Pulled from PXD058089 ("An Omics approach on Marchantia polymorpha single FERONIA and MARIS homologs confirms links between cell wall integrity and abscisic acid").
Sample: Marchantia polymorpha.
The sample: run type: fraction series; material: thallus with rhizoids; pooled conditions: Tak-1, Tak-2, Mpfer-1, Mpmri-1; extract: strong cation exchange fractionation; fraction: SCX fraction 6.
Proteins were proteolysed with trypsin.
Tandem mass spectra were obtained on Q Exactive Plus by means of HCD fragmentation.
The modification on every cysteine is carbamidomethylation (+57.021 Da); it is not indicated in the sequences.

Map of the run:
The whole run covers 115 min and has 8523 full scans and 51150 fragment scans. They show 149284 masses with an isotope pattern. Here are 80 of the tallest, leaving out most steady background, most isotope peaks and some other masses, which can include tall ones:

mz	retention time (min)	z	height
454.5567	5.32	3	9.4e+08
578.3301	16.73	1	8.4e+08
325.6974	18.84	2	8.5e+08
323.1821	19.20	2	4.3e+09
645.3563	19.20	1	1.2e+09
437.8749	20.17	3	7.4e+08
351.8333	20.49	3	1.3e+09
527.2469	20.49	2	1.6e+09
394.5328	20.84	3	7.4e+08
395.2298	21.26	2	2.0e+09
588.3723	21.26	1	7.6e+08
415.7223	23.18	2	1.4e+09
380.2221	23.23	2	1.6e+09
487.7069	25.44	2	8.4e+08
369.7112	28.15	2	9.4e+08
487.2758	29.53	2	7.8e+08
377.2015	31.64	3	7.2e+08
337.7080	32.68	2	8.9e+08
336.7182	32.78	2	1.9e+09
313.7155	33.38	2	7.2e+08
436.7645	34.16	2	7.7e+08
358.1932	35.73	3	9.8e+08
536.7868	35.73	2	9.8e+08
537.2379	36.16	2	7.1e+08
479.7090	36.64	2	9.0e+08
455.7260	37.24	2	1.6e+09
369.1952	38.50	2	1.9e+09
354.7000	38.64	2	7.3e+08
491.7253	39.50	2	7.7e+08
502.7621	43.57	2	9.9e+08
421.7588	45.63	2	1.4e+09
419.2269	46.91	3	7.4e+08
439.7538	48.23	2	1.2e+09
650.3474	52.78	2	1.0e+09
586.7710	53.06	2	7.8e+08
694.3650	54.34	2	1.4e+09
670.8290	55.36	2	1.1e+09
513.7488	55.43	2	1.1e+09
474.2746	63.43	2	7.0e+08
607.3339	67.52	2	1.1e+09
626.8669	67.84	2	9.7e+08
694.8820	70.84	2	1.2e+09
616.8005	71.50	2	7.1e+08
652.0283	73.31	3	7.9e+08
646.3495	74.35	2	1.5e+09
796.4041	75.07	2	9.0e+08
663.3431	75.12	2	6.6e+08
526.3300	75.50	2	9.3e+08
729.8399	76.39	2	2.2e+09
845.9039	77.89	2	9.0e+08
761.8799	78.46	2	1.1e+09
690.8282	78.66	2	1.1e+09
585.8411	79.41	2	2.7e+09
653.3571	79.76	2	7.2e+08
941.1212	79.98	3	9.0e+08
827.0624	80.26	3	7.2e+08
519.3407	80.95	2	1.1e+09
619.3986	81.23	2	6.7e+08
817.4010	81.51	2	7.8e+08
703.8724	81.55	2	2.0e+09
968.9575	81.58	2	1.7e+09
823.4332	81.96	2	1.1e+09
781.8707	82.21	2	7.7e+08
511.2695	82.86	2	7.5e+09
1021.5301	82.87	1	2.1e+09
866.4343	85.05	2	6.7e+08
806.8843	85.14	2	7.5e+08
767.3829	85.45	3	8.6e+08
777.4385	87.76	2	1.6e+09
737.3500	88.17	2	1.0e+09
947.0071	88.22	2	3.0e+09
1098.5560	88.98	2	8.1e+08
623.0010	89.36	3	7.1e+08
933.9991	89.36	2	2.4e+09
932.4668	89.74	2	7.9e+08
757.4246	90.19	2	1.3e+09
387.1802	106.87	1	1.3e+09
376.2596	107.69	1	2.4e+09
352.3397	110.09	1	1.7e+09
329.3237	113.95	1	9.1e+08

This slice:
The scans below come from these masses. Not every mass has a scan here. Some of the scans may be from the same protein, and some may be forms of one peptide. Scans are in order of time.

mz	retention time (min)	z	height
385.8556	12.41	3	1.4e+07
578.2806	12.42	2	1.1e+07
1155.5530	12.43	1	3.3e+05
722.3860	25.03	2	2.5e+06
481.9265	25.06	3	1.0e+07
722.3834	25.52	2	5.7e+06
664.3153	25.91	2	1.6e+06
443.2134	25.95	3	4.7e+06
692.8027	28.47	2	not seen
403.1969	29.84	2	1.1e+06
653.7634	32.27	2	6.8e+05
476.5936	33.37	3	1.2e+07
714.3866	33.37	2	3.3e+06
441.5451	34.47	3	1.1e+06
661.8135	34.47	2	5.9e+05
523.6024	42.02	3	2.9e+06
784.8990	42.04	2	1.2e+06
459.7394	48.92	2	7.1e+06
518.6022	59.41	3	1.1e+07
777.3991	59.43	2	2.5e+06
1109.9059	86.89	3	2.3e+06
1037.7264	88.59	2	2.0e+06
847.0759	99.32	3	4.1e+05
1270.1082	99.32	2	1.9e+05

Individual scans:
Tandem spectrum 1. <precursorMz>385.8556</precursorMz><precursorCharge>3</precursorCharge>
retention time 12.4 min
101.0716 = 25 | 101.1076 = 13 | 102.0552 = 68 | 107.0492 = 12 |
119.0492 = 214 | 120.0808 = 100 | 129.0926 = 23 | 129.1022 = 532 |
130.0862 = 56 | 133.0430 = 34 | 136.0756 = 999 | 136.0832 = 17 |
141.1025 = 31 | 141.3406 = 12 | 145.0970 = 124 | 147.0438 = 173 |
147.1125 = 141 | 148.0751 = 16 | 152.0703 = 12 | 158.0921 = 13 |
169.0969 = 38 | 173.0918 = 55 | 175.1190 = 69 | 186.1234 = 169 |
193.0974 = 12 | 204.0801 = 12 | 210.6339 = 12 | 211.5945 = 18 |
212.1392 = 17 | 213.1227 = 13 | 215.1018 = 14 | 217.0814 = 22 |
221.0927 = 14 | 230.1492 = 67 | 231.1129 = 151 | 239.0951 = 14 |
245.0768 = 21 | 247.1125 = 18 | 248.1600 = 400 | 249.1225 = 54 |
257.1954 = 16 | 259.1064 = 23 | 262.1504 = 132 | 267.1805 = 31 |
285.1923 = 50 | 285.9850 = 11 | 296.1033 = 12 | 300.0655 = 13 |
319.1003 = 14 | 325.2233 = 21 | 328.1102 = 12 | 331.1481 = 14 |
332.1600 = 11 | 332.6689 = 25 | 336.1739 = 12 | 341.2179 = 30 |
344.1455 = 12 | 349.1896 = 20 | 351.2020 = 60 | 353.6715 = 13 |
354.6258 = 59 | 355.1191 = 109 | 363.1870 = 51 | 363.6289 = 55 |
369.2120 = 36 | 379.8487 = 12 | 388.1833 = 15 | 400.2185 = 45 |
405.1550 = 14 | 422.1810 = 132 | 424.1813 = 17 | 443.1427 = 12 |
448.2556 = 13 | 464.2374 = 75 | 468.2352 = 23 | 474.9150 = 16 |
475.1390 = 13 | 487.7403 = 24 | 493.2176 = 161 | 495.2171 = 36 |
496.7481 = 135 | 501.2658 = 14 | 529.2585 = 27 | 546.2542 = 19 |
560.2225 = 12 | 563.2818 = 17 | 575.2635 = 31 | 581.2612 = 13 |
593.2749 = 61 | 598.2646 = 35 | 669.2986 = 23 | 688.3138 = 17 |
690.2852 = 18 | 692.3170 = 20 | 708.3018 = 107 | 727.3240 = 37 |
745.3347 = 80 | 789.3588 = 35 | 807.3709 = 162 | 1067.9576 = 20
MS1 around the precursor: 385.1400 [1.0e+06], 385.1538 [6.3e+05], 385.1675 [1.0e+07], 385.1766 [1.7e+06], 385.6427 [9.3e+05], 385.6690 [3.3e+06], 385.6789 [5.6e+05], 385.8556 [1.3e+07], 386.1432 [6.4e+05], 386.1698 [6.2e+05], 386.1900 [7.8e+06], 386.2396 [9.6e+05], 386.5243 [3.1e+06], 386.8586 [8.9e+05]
Peak labels: {"147.1125": "y1", "248.1600": "y2", "363.1870": "y3", "464.2374": "y4", "593.2749": "y5", "708.3018": "y6", "807.3709": "y7", "468.2352": "y8^2", "496.7481": "y9^2", "221.0927": "b2", "349.1896": "b3", "448.2556": "b4", "563.2818": "b5", "692.3170": "b6", "129.1022": "y1-H2O", "130.0862": "y1-NH3", "230.1492": "y2-H2O", "173.0918": "y3-H2O^2", "575.2635": "y5-H2O", "690.2852": "y6-H2O", "789.3588": "y7-H2O", "487.7403": "y9-H2O^2", "332.1600": "b3-NH3", "546.2542": "b5-NH3", "388.1833": "b7-H2O^2", "193.0974": "a2", "379.8487": "parent-H2O^3", "186.1234": "internal GK", "215.1018": "internal VD", "217.0814": "internal TD", "245.0768": "internal DE", "285.1923": "internal GKV", "344.1455": "internal VDE", "400.2185": "internal GKVD", "101.1076": "immonium K", "102.0552": "immonium E", "136.0756": "immonium Y"}
Candidate peptides: {"YGKVDETDTK": "99%"}
From: Uncharacterized protein (AXG93_209s1050, A0A176VHA8)

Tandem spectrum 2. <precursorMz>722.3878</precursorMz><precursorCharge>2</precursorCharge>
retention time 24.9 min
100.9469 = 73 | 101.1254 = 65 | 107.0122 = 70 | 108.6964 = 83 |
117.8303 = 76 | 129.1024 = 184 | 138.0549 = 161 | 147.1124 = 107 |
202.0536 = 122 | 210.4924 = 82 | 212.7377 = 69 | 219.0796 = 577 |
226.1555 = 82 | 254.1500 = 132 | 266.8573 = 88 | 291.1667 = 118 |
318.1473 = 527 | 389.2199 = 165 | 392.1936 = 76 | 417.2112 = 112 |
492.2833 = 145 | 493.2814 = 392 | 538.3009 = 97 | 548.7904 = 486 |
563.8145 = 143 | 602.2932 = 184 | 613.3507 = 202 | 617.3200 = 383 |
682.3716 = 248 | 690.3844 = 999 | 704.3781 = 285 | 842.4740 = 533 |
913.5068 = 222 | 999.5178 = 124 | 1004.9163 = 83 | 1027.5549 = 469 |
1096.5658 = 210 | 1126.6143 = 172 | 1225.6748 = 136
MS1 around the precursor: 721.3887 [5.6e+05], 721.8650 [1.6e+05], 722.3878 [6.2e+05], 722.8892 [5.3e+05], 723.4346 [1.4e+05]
Peak labels: {"147.1124": "y1", "291.1667": "y3", "617.3200": "y7", "842.4740": "y9", "913.5068": "y10", "1027.5549": "y11", "1126.6143": "y12", "563.8145": "y12^2", "1225.6748": "y13", "613.3507": "y13^2", "219.0796": "b2", "318.1473": "b3", "417.2112": "b4", "602.2932": "b6", "129.1024": "y1-H2O", "254.1500": "b3-CH4SO", "538.3009": "b6-CH4SO", "389.2199": "a4", "690.3844": "parent-CH4SO^2", "226.1555": "internal PK"}
Candidate peptides: {"AM[Oxidation]VVNAPKPGTASGK": "99%"}
From: Ribonuclease (AXG93_1027s1120, A0A176W327)

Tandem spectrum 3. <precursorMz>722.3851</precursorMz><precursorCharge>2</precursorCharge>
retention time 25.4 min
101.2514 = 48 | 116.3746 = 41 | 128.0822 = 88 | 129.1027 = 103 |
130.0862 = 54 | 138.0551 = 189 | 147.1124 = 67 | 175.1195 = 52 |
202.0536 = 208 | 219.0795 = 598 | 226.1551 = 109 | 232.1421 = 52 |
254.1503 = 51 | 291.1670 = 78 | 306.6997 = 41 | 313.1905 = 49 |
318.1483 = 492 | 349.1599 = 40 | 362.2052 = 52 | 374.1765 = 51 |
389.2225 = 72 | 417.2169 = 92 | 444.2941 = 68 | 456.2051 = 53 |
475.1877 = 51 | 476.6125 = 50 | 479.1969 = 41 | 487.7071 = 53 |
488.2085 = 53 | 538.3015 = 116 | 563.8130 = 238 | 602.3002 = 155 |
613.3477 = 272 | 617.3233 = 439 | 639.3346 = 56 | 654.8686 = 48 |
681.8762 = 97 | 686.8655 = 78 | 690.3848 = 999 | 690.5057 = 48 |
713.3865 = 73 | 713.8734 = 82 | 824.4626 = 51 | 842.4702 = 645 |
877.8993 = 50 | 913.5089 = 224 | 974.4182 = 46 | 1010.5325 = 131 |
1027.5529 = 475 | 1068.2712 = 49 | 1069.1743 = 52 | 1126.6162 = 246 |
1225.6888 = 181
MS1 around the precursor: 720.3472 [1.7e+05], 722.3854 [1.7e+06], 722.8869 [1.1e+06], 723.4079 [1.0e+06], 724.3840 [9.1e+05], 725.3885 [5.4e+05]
The same precursor as scan 2. Recurring here: scan 2's y7, y9, y10, y11, y12, y12^2, y13 and y13^2.
Peak labels: {"147.1124": "y1", "291.1670": "y3", "362.2052": "y4", "617.3233": "y7", "842.4702": "y9", "913.5089": "y10", "1027.5529": "y11", "1126.6162": "y12", "563.8130": "y12^2", "1225.6888": "y13", "613.3477": "y13^2", "686.8655": "y14^2", "219.0795": "b2", "318.1483": "b3", "417.2169": "b4", "602.3002": "b6", "129.1027": "y1-H2O", "130.0862": "y1-NH3", "824.4626": "y9-H2O", "1010.5325": "y11-NH3", "654.8686": "y14-CH4SO^2", "254.1503": "b3-CH4SO", "538.3015": "b6-CH4SO", "389.2225": "a4", "690.3848": "parent-CH4SO^2", "713.8734": "parent-NH3^2", "226.1551": "internal PK"}
Candidate peptides: {"AM[Oxidation]VVNAPKPGTASGK": "99%"}
From: Ribonuclease (AXG93_1027s1120, A0A176W327)

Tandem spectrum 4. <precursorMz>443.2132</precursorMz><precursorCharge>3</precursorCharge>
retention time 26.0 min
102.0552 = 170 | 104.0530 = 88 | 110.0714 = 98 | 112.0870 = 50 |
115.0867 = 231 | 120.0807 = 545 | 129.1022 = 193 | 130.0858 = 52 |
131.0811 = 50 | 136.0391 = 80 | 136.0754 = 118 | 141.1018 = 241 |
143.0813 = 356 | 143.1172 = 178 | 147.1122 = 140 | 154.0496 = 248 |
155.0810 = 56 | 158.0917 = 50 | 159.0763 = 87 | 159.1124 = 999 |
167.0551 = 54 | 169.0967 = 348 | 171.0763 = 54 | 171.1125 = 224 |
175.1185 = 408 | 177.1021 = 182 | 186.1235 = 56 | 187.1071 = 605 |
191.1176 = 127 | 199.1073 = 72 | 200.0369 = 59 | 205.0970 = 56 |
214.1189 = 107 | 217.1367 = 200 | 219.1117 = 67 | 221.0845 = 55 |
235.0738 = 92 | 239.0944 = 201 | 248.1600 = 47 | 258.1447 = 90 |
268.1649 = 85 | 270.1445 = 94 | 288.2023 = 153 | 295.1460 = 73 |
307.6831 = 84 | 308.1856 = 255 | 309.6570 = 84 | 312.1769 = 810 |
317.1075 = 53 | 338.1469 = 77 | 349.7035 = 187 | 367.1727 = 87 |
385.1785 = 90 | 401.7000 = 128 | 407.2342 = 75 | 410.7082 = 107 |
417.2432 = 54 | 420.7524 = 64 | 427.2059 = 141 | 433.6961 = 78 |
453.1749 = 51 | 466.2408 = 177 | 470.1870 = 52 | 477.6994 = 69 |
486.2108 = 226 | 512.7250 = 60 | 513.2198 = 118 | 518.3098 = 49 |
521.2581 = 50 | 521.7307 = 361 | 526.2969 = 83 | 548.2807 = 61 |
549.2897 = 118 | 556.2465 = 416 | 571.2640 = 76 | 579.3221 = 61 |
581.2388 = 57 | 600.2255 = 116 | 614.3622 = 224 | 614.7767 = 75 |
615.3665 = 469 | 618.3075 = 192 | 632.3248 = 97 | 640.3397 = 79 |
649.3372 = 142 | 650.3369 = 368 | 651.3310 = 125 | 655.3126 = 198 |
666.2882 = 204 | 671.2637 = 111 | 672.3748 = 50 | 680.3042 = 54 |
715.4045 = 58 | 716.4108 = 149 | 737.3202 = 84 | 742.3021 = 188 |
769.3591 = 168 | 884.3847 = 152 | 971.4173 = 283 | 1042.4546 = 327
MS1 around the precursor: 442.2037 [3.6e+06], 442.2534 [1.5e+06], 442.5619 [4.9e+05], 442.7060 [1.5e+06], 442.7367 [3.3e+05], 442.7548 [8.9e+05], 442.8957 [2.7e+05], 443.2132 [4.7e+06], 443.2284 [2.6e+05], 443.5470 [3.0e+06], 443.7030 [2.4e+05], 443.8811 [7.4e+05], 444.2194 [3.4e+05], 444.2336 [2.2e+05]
Peak labels: {"175.1185": "y1", "312.1769": "y2", "427.2059": "y3", "556.2465": "y4", "655.3126": "y5", "769.3591": "y6", "385.1785": "y6^2", "884.3847": "y7", "971.4173": "y8", "486.2108": "y8^2", "1042.4546": "y9", "521.7307": "y9^2", "571.2640": "y10^2", "614.7767": "y11^2", "187.1071": "b2", "158.0917": "y1-NH3", "205.0970": "y3-H2O^2", "477.6994": "y8-NH3^2", "512.7250": "y9-H2O^2", "513.2198": "y9-NH3^2", "169.0967": "b2-H2O", "268.1649": "b3-H2O", "159.1124": "a2", "131.0811": "internal AS-CO", "143.1172": "internal VA-CO", "159.0763": "internal AS", "171.1125": "internal VA", "186.1235": "internal NV-CO", "214.1189": "internal NV", "258.1447": "internal SVA", "317.1075": "internal SDN", "102.0552": "immonium E", "110.0714": "immonium H", "112.0870": "immonium R-NH3"}
Candidate peptides: {"VSVASDNVEDHR": "99%"}
From: Pinin/SDK/MemA protein domain-containing protein (AXG93_948s1390, A0A176VJN5)

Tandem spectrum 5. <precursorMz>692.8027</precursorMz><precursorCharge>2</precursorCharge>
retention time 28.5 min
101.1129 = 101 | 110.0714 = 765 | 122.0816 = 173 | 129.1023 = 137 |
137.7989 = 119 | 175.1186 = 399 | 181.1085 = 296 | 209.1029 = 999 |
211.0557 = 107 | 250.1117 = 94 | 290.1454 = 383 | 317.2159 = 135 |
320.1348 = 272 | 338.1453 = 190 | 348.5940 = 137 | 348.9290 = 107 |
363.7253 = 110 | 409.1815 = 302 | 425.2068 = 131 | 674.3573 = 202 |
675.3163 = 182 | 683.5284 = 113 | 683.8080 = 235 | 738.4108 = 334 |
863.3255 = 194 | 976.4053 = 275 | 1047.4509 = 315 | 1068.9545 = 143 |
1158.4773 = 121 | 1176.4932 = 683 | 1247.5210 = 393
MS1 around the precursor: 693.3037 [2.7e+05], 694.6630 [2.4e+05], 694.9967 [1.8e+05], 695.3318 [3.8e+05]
Peak labels: {"175.1186": "y1", "290.1454": "y2", "863.3255": "y7", "976.4053": "y8", "1047.4509": "y9", "1176.4932": "y10", "1247.5210": "y11", "209.1029": "b2", "338.1453": "b3", "409.1815": "b4", "1158.4773": "y10-H2O", "320.1348": "b3-H2O", "181.1085": "a2", "683.8080": "parent-H2O^2", "110.0714": "immonium H"}
Candidate peptides: {"HAEALEEAEDDR": "99%"}
From: Pinin/SDK/MemA protein domain-containing protein (AXG93_948s1390, A0A176VJN5)

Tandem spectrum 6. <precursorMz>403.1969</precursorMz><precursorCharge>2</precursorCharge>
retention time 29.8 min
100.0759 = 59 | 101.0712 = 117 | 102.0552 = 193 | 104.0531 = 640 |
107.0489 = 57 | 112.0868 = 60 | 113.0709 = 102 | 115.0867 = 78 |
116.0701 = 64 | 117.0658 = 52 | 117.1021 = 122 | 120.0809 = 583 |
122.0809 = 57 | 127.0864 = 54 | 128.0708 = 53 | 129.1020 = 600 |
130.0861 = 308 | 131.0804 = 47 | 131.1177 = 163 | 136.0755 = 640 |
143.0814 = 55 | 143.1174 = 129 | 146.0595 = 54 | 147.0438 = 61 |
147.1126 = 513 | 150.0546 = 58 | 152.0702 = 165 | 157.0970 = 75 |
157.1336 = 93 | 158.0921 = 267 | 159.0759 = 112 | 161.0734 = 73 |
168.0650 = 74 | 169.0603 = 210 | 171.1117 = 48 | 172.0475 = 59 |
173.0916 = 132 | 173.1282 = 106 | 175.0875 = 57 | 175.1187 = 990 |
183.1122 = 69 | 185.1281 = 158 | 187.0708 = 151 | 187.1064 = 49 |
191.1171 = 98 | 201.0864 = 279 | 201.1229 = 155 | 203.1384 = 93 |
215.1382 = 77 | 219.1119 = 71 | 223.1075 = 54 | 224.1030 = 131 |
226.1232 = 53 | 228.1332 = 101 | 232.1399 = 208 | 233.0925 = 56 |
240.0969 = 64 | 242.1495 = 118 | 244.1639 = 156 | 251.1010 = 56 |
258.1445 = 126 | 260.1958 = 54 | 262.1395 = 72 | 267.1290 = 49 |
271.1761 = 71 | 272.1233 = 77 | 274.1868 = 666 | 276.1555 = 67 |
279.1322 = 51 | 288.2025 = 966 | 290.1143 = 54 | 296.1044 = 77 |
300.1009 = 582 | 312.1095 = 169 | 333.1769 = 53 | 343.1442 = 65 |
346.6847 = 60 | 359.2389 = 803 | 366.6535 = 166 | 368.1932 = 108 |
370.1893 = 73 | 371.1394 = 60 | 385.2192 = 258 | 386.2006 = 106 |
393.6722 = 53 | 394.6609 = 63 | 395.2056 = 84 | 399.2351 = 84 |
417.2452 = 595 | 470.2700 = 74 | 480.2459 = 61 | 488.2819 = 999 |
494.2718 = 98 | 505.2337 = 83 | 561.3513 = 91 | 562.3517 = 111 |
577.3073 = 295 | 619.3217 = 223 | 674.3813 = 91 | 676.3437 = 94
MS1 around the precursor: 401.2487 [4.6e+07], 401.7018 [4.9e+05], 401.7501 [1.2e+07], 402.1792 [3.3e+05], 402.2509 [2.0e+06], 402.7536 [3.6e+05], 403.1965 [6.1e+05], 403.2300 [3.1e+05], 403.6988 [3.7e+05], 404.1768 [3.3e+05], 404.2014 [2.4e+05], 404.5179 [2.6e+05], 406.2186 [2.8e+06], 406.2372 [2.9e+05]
Peak labels: {"175.1187": "y1", "288.2025": "y2", "417.2452": "y3", "488.2819": "y4", "619.3217": "y5", "676.3437": "y6", "187.0708": "b2", "158.0921": "y1-NH3", "271.1761": "y2-NH3", "399.2351": "y3-H2O", "470.2700": "y4-H2O", "169.0603": "b2-H2O", "300.1009": "b3-H2O", "371.1394": "b4-H2O", "102.0552": "a1", "159.0759": "a2", "290.1143": "a3", "104.0531": "immonium M", "112.0868": "immonium R-NH3"}
Candidate peptides: {"EGMAELR": "99%"}
From: Uncharacterized protein (Mp_1g21070, A0AAF6ASI4)

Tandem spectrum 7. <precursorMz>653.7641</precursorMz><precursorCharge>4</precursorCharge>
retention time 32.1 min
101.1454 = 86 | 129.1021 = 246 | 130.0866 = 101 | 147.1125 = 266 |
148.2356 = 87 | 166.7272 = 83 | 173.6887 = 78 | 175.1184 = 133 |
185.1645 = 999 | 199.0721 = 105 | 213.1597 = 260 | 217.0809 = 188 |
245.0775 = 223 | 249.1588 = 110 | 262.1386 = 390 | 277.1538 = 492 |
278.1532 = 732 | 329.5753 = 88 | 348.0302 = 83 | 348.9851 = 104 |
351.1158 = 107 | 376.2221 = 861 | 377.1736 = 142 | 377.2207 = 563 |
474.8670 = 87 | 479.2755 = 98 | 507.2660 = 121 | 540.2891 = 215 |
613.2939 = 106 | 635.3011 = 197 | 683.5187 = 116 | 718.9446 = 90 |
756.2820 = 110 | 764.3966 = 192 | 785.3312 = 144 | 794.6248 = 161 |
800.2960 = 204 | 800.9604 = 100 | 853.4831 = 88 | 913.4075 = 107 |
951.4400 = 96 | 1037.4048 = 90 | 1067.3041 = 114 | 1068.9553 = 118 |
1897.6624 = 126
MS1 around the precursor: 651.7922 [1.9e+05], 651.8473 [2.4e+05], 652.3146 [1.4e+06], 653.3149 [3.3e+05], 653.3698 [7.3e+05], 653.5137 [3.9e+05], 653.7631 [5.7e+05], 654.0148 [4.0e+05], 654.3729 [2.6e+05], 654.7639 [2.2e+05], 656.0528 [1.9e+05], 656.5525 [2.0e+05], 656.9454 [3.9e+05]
Peak labels: {"147.1125": "y1", "262.1386": "y2", "377.1736": "y3", "613.2939": "y5", "785.3312": "y7", "913.4075": "y9", "718.9446": "y19^3", "800.2960": "y21^3", "213.1597": "b2", "129.1021": "y1-H2O", "130.0866": "y1-NH3", "185.1645": "a2"}
Candidate peptides: {"LVDETDEDHHDMM[Oxidation]NGAGDHVDDK via the M+1 peak": "45%", "LVDETDEDHHDM[Oxidation]MNGAGDHVDDK via the M+1 peak": "40%"}
These differ only in where the modification sits.
From: Uncharacterized protein (AXG93_4461s1170, A0A176WPU4)

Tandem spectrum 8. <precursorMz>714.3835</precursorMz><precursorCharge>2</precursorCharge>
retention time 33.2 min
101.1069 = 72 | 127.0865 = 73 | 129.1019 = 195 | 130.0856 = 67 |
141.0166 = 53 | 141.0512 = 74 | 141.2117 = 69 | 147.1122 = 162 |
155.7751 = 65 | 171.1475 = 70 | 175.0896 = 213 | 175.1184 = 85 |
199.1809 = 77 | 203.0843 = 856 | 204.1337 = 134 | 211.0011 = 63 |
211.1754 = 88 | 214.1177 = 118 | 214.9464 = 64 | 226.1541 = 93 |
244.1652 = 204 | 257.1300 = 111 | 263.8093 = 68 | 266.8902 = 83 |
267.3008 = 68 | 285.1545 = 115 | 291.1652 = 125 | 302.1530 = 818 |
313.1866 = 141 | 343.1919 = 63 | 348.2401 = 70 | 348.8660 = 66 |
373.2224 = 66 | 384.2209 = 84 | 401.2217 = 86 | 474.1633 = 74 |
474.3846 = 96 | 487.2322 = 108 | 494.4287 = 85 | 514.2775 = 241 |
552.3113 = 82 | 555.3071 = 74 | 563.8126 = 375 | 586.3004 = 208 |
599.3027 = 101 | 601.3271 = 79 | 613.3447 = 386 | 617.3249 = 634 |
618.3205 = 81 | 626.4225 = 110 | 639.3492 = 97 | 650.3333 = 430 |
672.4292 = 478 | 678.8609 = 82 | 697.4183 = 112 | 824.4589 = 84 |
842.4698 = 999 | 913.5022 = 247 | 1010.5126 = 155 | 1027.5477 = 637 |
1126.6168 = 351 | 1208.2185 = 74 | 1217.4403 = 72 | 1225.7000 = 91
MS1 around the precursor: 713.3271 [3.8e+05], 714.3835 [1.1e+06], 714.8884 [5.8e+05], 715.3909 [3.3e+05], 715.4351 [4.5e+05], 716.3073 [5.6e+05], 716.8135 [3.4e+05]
Against scan 3, the neutral mass is about 16.00 Da lighter. Shared peaks include scan 3's y3, y7, y9, y10, y11, y12, y12^2 and y13^2. Shifted by that mass, divided by the ion's charge: that scan's b3 to 302.1530, b4 to 401.2217, b6 to 586.3004, y14^2 to 678.8609.
Peak labels: {"147.1122": "y1", "204.1337": "y2", "291.1652": "y3", "617.3249": "y7", "842.4698": "y9", "913.5022": "y10", "1027.5477": "y11", "514.2775": "y11^2", "1126.6168": "y12", "563.8126": "y12^2", "613.3447": "y13^2", "678.8609": "y14^2", "203.0843": "b2", "302.1530": "b3", "401.2217": "b4", "586.3004": "b6", "129.1019": "y1-H2O", "130.0856": "y1-NH3", "824.4589": "y9-H2O", "175.0896": "a2", "373.2224": "a4", "214.1177": "internal VN", "226.1541": "internal PK", "285.1545": "internal VNA", "313.1866": "internal VVN", "384.2209": "internal VVNA", "552.3113": "internal PKPGTA", "101.1069": "immonium K"}
Candidate peptides: {"AMVVNAPKPGTASGK": "90%"}
From: Ribonuclease (AXG93_1027s1120, A0A176W327)

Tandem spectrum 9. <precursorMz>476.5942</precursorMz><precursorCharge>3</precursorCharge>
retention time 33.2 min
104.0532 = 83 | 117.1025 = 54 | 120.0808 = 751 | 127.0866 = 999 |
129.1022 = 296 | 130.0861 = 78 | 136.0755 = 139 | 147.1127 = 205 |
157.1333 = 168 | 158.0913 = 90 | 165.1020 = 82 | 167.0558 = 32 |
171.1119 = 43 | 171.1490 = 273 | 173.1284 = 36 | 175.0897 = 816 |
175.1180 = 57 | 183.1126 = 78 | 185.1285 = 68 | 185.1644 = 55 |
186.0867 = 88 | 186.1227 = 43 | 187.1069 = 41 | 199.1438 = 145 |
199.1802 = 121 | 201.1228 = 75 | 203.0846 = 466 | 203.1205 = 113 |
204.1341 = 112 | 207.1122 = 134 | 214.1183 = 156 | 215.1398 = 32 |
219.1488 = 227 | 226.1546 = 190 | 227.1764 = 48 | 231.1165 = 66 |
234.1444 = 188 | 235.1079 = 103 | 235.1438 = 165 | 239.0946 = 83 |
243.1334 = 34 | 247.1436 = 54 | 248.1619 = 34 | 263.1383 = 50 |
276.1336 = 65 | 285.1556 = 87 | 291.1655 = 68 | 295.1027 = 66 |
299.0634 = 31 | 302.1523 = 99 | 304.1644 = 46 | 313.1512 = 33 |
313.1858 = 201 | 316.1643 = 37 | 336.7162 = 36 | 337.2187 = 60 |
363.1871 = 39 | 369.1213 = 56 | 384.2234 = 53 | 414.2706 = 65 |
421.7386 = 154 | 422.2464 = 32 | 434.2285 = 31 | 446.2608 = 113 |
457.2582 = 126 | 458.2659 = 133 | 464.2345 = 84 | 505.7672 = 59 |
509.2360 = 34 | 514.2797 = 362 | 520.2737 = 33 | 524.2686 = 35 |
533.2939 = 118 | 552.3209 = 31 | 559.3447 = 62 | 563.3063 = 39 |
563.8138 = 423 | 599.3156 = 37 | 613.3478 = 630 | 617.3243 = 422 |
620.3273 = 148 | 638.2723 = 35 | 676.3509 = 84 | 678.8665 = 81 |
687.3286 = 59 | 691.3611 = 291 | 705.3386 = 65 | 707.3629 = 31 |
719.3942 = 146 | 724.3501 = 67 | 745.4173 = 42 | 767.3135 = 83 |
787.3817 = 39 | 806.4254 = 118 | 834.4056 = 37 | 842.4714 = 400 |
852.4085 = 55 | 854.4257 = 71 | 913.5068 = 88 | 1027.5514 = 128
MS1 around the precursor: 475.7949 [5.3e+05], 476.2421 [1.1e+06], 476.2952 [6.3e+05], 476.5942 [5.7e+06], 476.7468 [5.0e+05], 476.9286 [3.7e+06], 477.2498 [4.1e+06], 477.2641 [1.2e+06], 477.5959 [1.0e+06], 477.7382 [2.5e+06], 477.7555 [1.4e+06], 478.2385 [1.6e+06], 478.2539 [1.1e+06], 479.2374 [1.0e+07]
Same neutral mass as scan 8, at another charge and at about the same time. Recurring here: that scan's y7, y9, y10, y11, y11^2, y12^2, y13^2 and y14^2.
Peak labels: {"147.1127": "y1", "204.1341": "y2", "291.1655": "y3", "520.2737": "y6", "617.3243": "y7", "745.4173": "y8", "842.4714": "y9", "421.7386": "y9^2", "913.5068": "y10", "457.2582": "y10^2", "1027.5514": "y11", "514.2797": "y11^2", "563.8138": "y12^2", "613.3478": "y13^2", "678.8665": "y14^2", "203.0846": "b2", "302.1523": "b3", "129.1022": "y1-H2O", "130.0861": "y1-NH3", "186.1227": "y2-H2O", "187.1069": "y2-NH3", "599.3156": "y7-H2O", "505.7672": "y11-NH3^2", "175.0897": "a2", "285.1556": "internal VNA", "313.1858": "internal VVN", "384.2234": "internal VVNA", "104.0532": "immonium M"}
Candidate peptides: {"AMVVNAPKPGTASGK": "99%"}
From: Ribonuclease (AXG93_1027s1120, A0A176W327)

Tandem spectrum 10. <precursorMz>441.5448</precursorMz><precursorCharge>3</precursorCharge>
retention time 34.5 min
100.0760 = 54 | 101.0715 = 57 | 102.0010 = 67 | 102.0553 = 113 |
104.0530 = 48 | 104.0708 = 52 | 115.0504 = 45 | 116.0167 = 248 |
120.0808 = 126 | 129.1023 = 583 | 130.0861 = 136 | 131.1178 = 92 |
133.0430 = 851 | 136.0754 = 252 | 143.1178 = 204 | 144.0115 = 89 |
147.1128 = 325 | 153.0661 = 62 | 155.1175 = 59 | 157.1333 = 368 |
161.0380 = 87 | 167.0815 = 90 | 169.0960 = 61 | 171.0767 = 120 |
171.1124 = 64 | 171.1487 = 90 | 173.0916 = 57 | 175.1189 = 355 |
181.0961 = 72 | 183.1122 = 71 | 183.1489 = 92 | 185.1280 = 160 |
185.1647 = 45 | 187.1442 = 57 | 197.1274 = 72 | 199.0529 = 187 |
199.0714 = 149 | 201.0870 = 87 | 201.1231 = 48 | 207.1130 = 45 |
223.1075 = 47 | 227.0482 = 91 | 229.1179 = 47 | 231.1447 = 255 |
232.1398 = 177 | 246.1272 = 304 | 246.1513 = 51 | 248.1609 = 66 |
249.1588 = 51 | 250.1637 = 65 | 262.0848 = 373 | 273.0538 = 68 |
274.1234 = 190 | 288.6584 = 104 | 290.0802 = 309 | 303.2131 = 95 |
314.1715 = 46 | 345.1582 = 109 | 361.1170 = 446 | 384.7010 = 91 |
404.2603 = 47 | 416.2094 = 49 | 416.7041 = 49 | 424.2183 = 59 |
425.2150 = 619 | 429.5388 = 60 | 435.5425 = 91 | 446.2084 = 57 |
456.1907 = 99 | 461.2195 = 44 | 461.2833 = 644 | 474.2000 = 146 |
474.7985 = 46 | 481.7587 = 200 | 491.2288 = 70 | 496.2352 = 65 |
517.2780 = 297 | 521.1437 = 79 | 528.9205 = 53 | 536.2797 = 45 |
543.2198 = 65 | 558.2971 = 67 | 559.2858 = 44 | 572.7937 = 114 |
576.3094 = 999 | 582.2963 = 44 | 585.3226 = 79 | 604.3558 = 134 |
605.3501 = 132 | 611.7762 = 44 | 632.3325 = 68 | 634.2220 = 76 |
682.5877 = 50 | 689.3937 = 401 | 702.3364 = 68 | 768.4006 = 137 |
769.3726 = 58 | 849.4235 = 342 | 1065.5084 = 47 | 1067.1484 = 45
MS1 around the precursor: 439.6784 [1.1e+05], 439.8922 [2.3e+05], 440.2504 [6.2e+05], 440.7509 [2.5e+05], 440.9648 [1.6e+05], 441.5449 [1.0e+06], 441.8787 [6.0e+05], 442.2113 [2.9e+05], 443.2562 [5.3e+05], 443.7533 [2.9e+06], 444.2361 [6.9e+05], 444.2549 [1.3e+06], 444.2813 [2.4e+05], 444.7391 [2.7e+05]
Peak labels: {"175.1189": "y1", "303.2131": "y2", "404.2603": "y3", "461.2833": "y4", "231.1447": "y4^2", "576.3094": "y5", "288.6584": "y5^2", "689.3937": "y6", "849.4235": "y7", "425.2150": "y7^2", "481.7587": "y8^2", "517.2780": "y9^2", "290.0802": "b2", "361.1170": "b3", "474.2000": "b4", "558.2971": "y5-H2O", "559.2858": "y5-NH3", "416.2094": "y7-H2O^2", "416.7041": "y7-NH3^2", "572.7937": "y10-H2O^2", "456.1907": "b4-H2O", "133.0430": "a1", "262.0848": "a2", "446.2084": "a4", "435.5425": "parent-H2O^3", "157.1333": "internal AL-CO", "173.0916": "internal EA-CO", "185.1280": "internal AL", "201.0870": "internal EA", "201.1231": "internal ID-CO", "229.1179": "internal ID", "246.1272": "internal LC-CO", "274.1234": "internal LC", "314.1715": "internal EAL", "345.1582": "internal ALC", "102.0553": "immonium E"}
Candidate peptides: {"CEALCIDGTKR": "99%"}
From: Eukaryotic translation initiation factor 4C (AXG93_402s1340, A0A176WDN5)

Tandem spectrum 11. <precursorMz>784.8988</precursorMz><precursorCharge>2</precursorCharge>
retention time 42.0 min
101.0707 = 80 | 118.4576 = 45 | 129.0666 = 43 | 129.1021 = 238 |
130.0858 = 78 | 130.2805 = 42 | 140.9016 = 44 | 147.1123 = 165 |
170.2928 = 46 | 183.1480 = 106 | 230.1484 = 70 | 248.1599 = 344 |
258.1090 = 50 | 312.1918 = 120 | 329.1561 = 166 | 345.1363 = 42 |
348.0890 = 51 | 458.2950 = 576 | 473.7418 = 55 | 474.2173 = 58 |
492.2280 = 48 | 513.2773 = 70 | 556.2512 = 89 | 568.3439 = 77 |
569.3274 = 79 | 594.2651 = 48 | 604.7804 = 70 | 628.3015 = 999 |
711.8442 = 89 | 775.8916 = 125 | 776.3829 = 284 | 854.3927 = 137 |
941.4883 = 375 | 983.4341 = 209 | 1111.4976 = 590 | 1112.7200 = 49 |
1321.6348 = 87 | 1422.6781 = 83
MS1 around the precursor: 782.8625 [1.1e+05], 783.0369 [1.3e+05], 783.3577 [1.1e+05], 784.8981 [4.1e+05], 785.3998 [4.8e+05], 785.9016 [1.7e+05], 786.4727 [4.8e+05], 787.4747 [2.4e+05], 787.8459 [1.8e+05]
Peak labels: {"147.1123": "y1", "248.1599": "y2", "458.2950": "y4", "941.4883": "y8", "329.1561": "b3", "513.2773": "b5", "628.3015": "b6", "854.3927": "b8", "983.4341": "b9", "492.2280": "b9^2", "1111.4976": "b10", "556.2512": "b10^2", "604.7804": "b11^2", "1321.6348": "b12", "1422.6781": "b13", "711.8442": "b13^2", "129.1021": "y1-H2O", "130.0858": "y1-NH3", "230.1484": "y2-H2O", "568.3439": "y5-H2O", "569.3274": "y5-NH3", "775.8916": "parent-H2O^2", "776.3829": "parent-NH3^2", "258.1090": "internal EQ", "312.1918": "internal PLT", "101.0707": "immonium Q"}
Candidate peptides: {"RGDAIDPEEQPLTK": "99%"}
From: Pinin/SDK/MemA protein domain-containing protein (AXG93_948s1390, A0A176VJN5)

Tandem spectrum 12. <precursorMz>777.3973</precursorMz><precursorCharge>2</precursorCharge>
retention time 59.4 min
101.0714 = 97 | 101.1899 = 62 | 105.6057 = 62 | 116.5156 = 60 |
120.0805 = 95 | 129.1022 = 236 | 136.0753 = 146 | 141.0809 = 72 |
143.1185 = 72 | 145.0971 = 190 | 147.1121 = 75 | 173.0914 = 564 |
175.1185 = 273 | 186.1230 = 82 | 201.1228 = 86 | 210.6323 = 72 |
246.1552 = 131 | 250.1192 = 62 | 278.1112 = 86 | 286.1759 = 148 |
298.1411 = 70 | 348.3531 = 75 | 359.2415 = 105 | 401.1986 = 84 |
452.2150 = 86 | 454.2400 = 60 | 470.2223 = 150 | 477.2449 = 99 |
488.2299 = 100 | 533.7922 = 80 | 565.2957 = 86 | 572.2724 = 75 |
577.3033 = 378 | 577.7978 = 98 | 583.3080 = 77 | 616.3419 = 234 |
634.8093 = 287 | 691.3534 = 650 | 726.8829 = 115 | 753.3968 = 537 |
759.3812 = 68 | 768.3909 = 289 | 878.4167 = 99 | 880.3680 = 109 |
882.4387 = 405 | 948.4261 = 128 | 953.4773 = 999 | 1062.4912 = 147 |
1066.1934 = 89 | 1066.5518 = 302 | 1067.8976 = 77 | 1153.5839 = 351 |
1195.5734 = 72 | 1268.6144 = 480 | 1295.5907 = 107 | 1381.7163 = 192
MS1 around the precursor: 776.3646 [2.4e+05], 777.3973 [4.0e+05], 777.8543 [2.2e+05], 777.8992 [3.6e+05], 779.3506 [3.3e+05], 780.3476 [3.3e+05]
Peak labels: {"175.1185": "y1", "246.1552": "y2", "359.2415": "y3", "616.3419": "y5", "753.3968": "y6", "882.4387": "y7", "953.4773": "y8", "477.2449": "y8^2", "1066.5518": "y9", "533.7922": "y9^2", "1153.5839": "y10", "577.3033": "y10^2", "1268.6144": "y11", "634.8093": "y11^2", "1381.7163": "y12", "691.3534": "y12^2", "726.8829": "y13^2", "173.0914": "b2", "286.1759": "b3", "401.1986": "b4", "488.2299": "b5", "1195.5734": "b11", "470.2223": "b5-H2O", "583.3080": "b6-H2O", "145.0971": "a2", "768.3909": "parent-H2O^2", "201.1228": "internal SL", "101.0714": "immonium Q"}
Candidate peptides: {"TALDSLAEHQEIAR": "99%"}
From: Ribonuclease (AXG93_1027s1120, A0A176W327)

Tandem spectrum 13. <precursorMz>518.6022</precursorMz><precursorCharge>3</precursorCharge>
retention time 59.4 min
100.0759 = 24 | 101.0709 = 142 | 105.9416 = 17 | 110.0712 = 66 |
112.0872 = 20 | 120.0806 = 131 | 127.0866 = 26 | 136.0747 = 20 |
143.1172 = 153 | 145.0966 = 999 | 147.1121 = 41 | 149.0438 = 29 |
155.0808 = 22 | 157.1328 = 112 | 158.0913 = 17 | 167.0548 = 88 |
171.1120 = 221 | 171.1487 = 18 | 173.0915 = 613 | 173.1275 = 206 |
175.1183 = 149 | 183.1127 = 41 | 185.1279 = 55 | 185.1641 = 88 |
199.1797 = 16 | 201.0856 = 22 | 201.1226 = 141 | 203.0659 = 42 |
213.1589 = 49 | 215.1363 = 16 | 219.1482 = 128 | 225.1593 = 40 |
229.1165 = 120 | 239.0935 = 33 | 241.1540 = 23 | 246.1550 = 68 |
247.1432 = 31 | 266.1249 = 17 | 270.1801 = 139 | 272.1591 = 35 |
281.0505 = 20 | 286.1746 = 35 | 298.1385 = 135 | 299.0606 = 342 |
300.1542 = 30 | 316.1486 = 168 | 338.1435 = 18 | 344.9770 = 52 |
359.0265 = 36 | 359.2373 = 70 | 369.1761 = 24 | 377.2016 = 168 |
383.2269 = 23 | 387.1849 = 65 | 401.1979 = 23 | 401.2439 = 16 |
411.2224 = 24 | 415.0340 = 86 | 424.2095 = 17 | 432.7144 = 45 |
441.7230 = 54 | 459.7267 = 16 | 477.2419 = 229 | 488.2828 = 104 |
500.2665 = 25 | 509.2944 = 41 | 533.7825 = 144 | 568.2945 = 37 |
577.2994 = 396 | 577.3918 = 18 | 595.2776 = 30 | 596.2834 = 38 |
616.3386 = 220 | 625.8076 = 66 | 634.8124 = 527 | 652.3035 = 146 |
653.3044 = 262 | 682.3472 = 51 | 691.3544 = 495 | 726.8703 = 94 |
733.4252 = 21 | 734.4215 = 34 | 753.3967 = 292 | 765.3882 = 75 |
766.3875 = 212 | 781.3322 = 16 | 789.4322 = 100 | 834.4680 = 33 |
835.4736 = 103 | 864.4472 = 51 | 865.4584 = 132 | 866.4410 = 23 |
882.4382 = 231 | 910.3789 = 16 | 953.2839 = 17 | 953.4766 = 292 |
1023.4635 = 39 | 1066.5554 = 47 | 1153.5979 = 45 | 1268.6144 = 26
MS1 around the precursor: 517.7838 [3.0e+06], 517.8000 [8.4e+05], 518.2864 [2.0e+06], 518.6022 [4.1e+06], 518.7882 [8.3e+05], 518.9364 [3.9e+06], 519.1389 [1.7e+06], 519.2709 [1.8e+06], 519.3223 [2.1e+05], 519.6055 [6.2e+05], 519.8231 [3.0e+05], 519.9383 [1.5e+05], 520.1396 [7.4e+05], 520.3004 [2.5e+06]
The same neutral mass as scan 12, in a different charge state and at about the same time. The peaks in common include that scan's y9, y9^2, y10, y10^2, y11, y11^2, y12^2 and y13^2.
Peak labels: {"175.1183": "y1", "246.1550": "y2", "359.2373": "y3", "488.2828": "y4", "616.3386": "y5", "753.3967": "y6", "377.2016": "y6^2", "882.4382": "y7", "441.7230": "y7^2", "953.4766": "y8", "477.2419": "y8^2", "1066.5554": "y9", "533.7825": "y9^2", "1153.5979": "y10", "577.2994": "y10^2", "1268.6144": "y11", "634.8124": "y11^2", "691.3544": "y12^2", "726.8703": "y13^2", "173.0915": "b2", "286.1746": "b3", "401.1979": "b4", "158.0913": "y1-NH3", "432.7144": "y7-H2O^2", "568.2945": "y10-H2O^2", "625.8076": "y11-H2O^2", "682.3472": "y12-H2O^2", "155.0808": "b2-H2O", "145.0966": "a2", "157.1328": "internal AL-CO", "173.1275": "internal SL-CO", "183.1127": "internal SL-H2O", "185.1279": "internal AL", "201.0856": "internal AE", "201.1226": "internal SL", "203.0659": "internal DS", "229.1165": "internal LD", "266.1249": "internal HQ", "272.1591": "internal SLA", "298.1385": "internal LDS-H2O", "300.1542": "internal ALD", "316.1486": "internal LDS", "338.1435": "internal AEH", "387.1849": "internal ALDS", "101.0709": "immonium Q", "110.0712": "immonium H", "112.0872": "immonium R-NH3"}
Candidate peptides: {"TALDSLAEHQEIAR": "99%"}
From: Ribonuclease (AXG93_1027s1120, A0A176W327)

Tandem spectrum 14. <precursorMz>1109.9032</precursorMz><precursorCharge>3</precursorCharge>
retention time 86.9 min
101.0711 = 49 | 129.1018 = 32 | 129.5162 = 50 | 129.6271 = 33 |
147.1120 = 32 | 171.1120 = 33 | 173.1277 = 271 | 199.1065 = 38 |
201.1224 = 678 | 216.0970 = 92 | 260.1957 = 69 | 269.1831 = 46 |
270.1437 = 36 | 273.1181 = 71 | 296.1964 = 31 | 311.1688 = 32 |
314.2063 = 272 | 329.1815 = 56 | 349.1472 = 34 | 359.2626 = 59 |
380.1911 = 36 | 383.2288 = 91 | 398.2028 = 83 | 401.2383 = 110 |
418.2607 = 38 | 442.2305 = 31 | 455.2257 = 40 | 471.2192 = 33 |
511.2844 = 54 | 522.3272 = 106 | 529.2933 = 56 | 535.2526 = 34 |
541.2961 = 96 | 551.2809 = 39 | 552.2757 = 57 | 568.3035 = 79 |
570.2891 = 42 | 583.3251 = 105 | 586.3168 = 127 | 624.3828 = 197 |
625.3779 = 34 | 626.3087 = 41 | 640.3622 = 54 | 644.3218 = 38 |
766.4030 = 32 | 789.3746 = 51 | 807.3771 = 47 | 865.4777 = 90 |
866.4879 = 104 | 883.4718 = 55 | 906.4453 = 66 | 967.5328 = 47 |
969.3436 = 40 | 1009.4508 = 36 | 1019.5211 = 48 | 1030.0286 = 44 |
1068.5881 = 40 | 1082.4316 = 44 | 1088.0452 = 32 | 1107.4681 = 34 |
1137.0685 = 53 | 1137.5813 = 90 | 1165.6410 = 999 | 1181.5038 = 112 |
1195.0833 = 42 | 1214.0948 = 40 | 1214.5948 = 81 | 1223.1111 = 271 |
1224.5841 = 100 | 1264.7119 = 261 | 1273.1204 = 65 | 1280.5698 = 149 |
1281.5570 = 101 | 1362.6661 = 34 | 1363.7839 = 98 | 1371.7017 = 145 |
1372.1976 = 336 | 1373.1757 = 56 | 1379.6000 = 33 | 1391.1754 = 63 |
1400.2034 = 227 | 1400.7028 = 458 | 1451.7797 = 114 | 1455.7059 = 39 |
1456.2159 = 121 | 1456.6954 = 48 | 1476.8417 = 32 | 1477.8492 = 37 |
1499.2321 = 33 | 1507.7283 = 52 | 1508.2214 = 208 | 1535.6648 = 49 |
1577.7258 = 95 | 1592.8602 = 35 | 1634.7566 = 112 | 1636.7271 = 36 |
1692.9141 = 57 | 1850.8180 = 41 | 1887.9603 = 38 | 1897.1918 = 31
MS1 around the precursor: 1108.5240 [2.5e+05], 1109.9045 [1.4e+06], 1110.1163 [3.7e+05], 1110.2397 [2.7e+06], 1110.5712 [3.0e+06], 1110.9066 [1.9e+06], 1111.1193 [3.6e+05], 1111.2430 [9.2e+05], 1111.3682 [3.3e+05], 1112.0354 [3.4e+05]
Peak labels: {"147.1120": "y1", "260.1957": "y2", "359.2626": "y3", "522.3272": "y4", "866.4879": "y8", "967.5328": "y9", "1068.5881": "y10", "1165.6410": "y11", "583.3251": "y11^2", "1264.7119": "y12", "1363.7839": "y13", "1476.8417": "y14", "1692.9141": "y16", "1030.0286": "y20^2", "1137.0685": "y22^2", "1223.1111": "y24^2", "1371.7017": "y27^2", "1400.2034": "y28^2", "1507.7283": "y30^2", "201.1224": "b2", "314.2063": "b3", "401.2383": "b4", "529.2933": "b5", "586.3168": "b6", "883.4718": "b9", "129.1018": "y1-H2O", "1214.0948": "y24-H2O^2", "1214.5948": "y24-NH3^2", "1362.6661": "y27-H2O^2", "1391.1754": "y28-H2O^2", "1455.7059": "y29-NH3^2", "1499.2321": "y30-NH3^2", "296.1964": "b3-H2O", "383.2288": "b4-H2O", "511.2844": "b5-H2O", "568.3035": "b6-H2O", "766.4030": "b8-H2O", "865.4777": "b9-H2O", "1137.5813": "b12-NH3", "173.1277": "a2", "171.1120": "internal PT-CO", "199.1065": "internal PT", "216.0970": "internal SQ", "273.1181": "internal SQG", "311.1688": "internal ISQ-H2O", "329.1815": "internal ISQ", "101.0711": "immonium Q", "1372.1976": "y27^2 iso1", "1400.7028": "y28^2 iso1", "1456.2159": "y29-NH3^2 iso1", "1477.8492": "y14 iso1"}
Candidate peptides: {"SLISQGPTVGDVDGDGHTDIVVPTTSGSIYVLK": "99%"}
From: Uncharacterized protein (AXG93_4461s1170, A0A176WPU4)

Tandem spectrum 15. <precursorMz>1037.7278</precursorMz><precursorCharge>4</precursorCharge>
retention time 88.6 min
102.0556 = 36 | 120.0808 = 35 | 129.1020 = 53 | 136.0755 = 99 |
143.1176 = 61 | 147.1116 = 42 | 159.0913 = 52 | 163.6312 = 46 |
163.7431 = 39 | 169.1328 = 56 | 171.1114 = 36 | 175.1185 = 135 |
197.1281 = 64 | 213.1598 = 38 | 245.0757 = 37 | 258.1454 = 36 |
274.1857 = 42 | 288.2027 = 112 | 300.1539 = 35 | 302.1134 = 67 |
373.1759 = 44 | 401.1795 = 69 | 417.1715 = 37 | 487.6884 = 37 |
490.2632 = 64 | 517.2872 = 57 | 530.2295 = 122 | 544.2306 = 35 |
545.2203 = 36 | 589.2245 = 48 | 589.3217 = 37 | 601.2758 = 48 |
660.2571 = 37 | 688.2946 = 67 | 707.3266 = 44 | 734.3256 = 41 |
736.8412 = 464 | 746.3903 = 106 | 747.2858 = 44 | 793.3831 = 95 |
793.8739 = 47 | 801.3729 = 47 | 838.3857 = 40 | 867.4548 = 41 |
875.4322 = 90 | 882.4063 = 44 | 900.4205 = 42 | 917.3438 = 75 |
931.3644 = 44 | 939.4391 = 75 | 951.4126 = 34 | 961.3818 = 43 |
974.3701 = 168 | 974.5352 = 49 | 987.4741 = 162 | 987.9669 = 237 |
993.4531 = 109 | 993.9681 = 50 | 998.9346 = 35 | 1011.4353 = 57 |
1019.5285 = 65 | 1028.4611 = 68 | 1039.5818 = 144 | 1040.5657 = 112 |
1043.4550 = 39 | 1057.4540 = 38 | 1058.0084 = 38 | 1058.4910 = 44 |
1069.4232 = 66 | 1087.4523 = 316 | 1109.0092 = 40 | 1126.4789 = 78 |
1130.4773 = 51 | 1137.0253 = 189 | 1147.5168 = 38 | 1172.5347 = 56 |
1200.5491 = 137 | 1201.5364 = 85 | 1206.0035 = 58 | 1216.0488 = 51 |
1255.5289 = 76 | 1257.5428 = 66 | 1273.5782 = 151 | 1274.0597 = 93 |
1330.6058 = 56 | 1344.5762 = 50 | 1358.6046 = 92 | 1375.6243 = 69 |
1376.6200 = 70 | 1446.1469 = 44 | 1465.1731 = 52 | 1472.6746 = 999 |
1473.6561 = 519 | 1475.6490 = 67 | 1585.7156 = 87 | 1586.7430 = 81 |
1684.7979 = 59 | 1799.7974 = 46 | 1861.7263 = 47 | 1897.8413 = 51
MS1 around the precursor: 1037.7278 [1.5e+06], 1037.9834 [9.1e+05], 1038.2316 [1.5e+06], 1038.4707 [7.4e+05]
Peak labels: {"175.1185": "y1", "288.2027": "y2", "746.3903": "y6", "875.4322": "y7", "601.2758": "y9^2", "1375.6243": "y11", "1472.6746": "y12", "736.8412": "y12^2", "793.3831": "y13^2", "900.4205": "y15^2", "1058.0084": "y17^2", "1137.0253": "y19^2", "1172.5347": "y20^2", "1216.0488": "y21^2", "1273.5782": "y22^2", "1358.6046": "y24^2", "1058.4910": "y29^3", "1201.5364": "y33^3", "545.2203": "b5", "660.2571": "b6", "917.3438": "b8", "974.3701": "b9", "487.6884": "b9^2", "1087.4523": "b10", "544.2306": "b10^2", "1200.5491": "b11", "1257.5428": "b12", "1344.5762": "b13", "801.3729": "b16^2", "1473.6561": "b29^2", "1069.4232": "b10-H2O", "1465.1731": "b29-NH3^2", "143.1176": "internal GI-CO", "171.1114": "internal GI", "213.1598": "internal VI", "245.0757": "internal DE", "258.1454": "internal EK", "300.1539": "internal EGI", "302.1134": "internal WD", "401.1795": "internal WDV", "102.0556": "immonium E", "136.0755": "immonium Y", "159.0913": "immonium W", "1376.6200": "y11 iso1"}
Candidate peptides: {"GDDEKDQEGILGSSGIDSAGTEWDVIPSSYYEGTYHIR via the M+1 peak": "99%"}
From: Uncharacterized protein (AXG93_209s1050, A0A176VHA8)

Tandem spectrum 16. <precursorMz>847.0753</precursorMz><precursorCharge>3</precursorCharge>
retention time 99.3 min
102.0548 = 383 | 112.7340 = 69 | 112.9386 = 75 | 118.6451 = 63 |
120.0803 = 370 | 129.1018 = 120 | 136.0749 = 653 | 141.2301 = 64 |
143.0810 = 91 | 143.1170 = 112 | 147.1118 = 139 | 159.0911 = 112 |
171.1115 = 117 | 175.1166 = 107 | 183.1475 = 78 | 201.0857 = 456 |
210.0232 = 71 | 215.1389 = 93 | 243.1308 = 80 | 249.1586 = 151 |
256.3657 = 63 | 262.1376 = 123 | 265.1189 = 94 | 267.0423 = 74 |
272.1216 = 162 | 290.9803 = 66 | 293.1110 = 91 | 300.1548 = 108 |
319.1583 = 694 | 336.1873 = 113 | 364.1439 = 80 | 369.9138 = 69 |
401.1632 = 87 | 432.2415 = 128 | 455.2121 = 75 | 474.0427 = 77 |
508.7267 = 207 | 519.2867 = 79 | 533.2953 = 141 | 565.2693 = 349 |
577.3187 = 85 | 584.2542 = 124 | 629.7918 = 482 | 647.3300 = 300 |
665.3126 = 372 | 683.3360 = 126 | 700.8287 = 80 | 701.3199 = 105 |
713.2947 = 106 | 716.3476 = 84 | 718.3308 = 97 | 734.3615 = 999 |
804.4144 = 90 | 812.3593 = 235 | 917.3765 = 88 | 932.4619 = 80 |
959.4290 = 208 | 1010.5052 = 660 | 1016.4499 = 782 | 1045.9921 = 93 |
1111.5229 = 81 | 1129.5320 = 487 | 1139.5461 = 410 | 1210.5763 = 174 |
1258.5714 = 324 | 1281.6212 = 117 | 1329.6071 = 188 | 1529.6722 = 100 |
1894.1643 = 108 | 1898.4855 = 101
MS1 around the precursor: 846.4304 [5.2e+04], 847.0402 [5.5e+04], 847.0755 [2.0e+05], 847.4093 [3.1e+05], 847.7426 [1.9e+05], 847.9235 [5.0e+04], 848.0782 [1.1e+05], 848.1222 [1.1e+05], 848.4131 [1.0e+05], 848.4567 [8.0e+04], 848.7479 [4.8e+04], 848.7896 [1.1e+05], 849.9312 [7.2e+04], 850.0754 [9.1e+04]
Peak labels: {"147.1118": "y1", "262.1376": "y2", "319.1583": "y3", "432.2415": "y4", "647.3300": "y6", "734.3615": "y7", "1010.5052": "y9", "1139.5461": "y10", "1210.5763": "y11", "1281.6212": "y12", "812.3593": "b7", "959.4290": "b8", "1016.4499": "b9", "1129.5320": "b10", "1258.5714": "b11", "1329.6071": "b12", "129.1018": "y1-H2O", "716.3476": "y7-H2O", "665.3126": "b6-H2O", "1111.5229": "b10-H2O", "143.0810": "internal AA", "143.1170": "internal GI-CO", "171.1115": "internal GI", "201.0857": "internal EA", "215.1389": "internal TI", "243.1308": "internal LE", "272.1216": "internal EAA", "293.1110": "internal EY", "300.1548": "internal GIE", "401.1632": "internal EAAE", "455.2121": "internal PDLE", "584.2542": "internal PDLEE", "713.2947": "internal PDLEEE", "102.0548": "immonium E", "120.0803": "immonium F", "136.0749": "immonium Y"}
Candidate peptides: {"VPDLEEEFGIEAAEYLSNTIGDK": "95%"}
From: Ribonuclease (AXG93_1027s1120, A0A176W327)

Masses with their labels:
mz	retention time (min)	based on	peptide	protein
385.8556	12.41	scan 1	YGKVDETDTK	Uncharacterized protein (A0A176VHA8)
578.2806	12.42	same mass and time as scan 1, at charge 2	YGKVDETDTK	Uncharacterized protein (A0A176VHA8)
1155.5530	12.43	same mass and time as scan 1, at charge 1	YGKVDETDTK	Uncharacterized protein (A0A176VHA8)
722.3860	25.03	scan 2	AM[Oxidation]VVNAPKPGTASGK	Ribonuclease (A0A176W327)
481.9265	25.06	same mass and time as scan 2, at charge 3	AM[Oxidation]VVNAPKPGTASGK	Ribonuclease (A0A176W327)
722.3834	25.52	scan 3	AM[Oxidation]VVNAPKPGTASGK	Ribonuclease (A0A176W327)
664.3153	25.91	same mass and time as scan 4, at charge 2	VSVASDNVEDHR	Pinin/SDK/MemA protein domain-containing protein (A0A176VJN5)
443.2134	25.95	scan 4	VSVASDNVEDHR	Pinin/SDK/MemA protein domain-containing protein (A0A176VJN5)
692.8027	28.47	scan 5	HAEALEEAEDDR	Pinin/SDK/MemA protein domain-containing protein (A0A176VJN5)
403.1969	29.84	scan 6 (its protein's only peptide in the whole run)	EGMAELR	Uncharacterized protein (A0AAF6ASI4) (rests on one peptide)
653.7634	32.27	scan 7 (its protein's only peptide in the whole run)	LVDETDEDHHDMM[Oxidation]NGAGDHVDDK via the M+1 peak (site uncertain)	Uncharacterized protein (A0A176WPU4) (rests on one peptide)
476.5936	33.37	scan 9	AMVVNAPKPGTASGK	Ribonuclease (A0A176W327)
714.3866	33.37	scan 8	AMVVNAPKPGTASGK	Ribonuclease (A0A176W327)
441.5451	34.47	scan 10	CEALCIDGTKR	Eukaryotic translation initiation factor 4C (A0A176WDN5)
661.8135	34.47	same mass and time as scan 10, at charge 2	CEALCIDGTKR	Eukaryotic translation initiation factor 4C (A0A176WDN5)
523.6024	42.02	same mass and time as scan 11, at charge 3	RGDAIDPEEQPLTK	Pinin/SDK/MemA protein domain-containing protein (A0A176VJN5)
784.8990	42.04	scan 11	RGDAIDPEEQPLTK	Pinin/SDK/MemA protein domain-containing protein (A0A176VJN5)
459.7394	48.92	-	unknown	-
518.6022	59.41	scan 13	TALDSLAEHQEIAR	Ribonuclease (A0A176W327)
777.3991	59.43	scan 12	TALDSLAEHQEIAR	Ribonuclease (A0A176W327)
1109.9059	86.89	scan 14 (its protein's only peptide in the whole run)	SLISQGPTVGDVDGDGHTDIVVPTTSGSIYVLK	Uncharacterized protein (A0A176WPU4) (rests on one peptide)
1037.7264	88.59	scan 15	GDDEKDQEGILGSSGIDSAGTEWDVIPSSYYEGTYHIR via the M+1 peak	Uncharacterized protein (A0A176VHA8)
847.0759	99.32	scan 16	VPDLEEEFGIEAAEYLSNTIGDK	Ribonuclease (A0A176W327)
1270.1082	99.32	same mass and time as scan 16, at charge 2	VPDLEEEFGIEAAEYLSNTIGDK	Ribonuclease (A0A176W327)

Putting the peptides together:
- Scans 1 and 15: 2 peptides of Uncharacterized protein (AXG93_209s1050, A0A176VHA8). These scans cover residues 314-351 and 388-397 of its 410 residues.
- Scans 2, 3, 8, 9, 12, 13 and 16: 3 peptides of Ribonuclease (AXG93_1027s1120, A0A176W327). These scans cover residues 806-820, 865-887 and 950-963 of its 994 residues.
- Scans 4, 5 and 11: 3 peptides of Pinin/SDK/MemA protein domain-containing protein (AXG93_948s1390, A0A176VJN5). These scans cover residues 177-190, 221-232 and 460-471 of its 529 residues.
- Scans 7 and 14: 2 peptides of Uncharacterized protein (AXG93_4461s1170, A0A176WPU4). These scans cover residues 241-263 and 620-652 of its 1329 residues.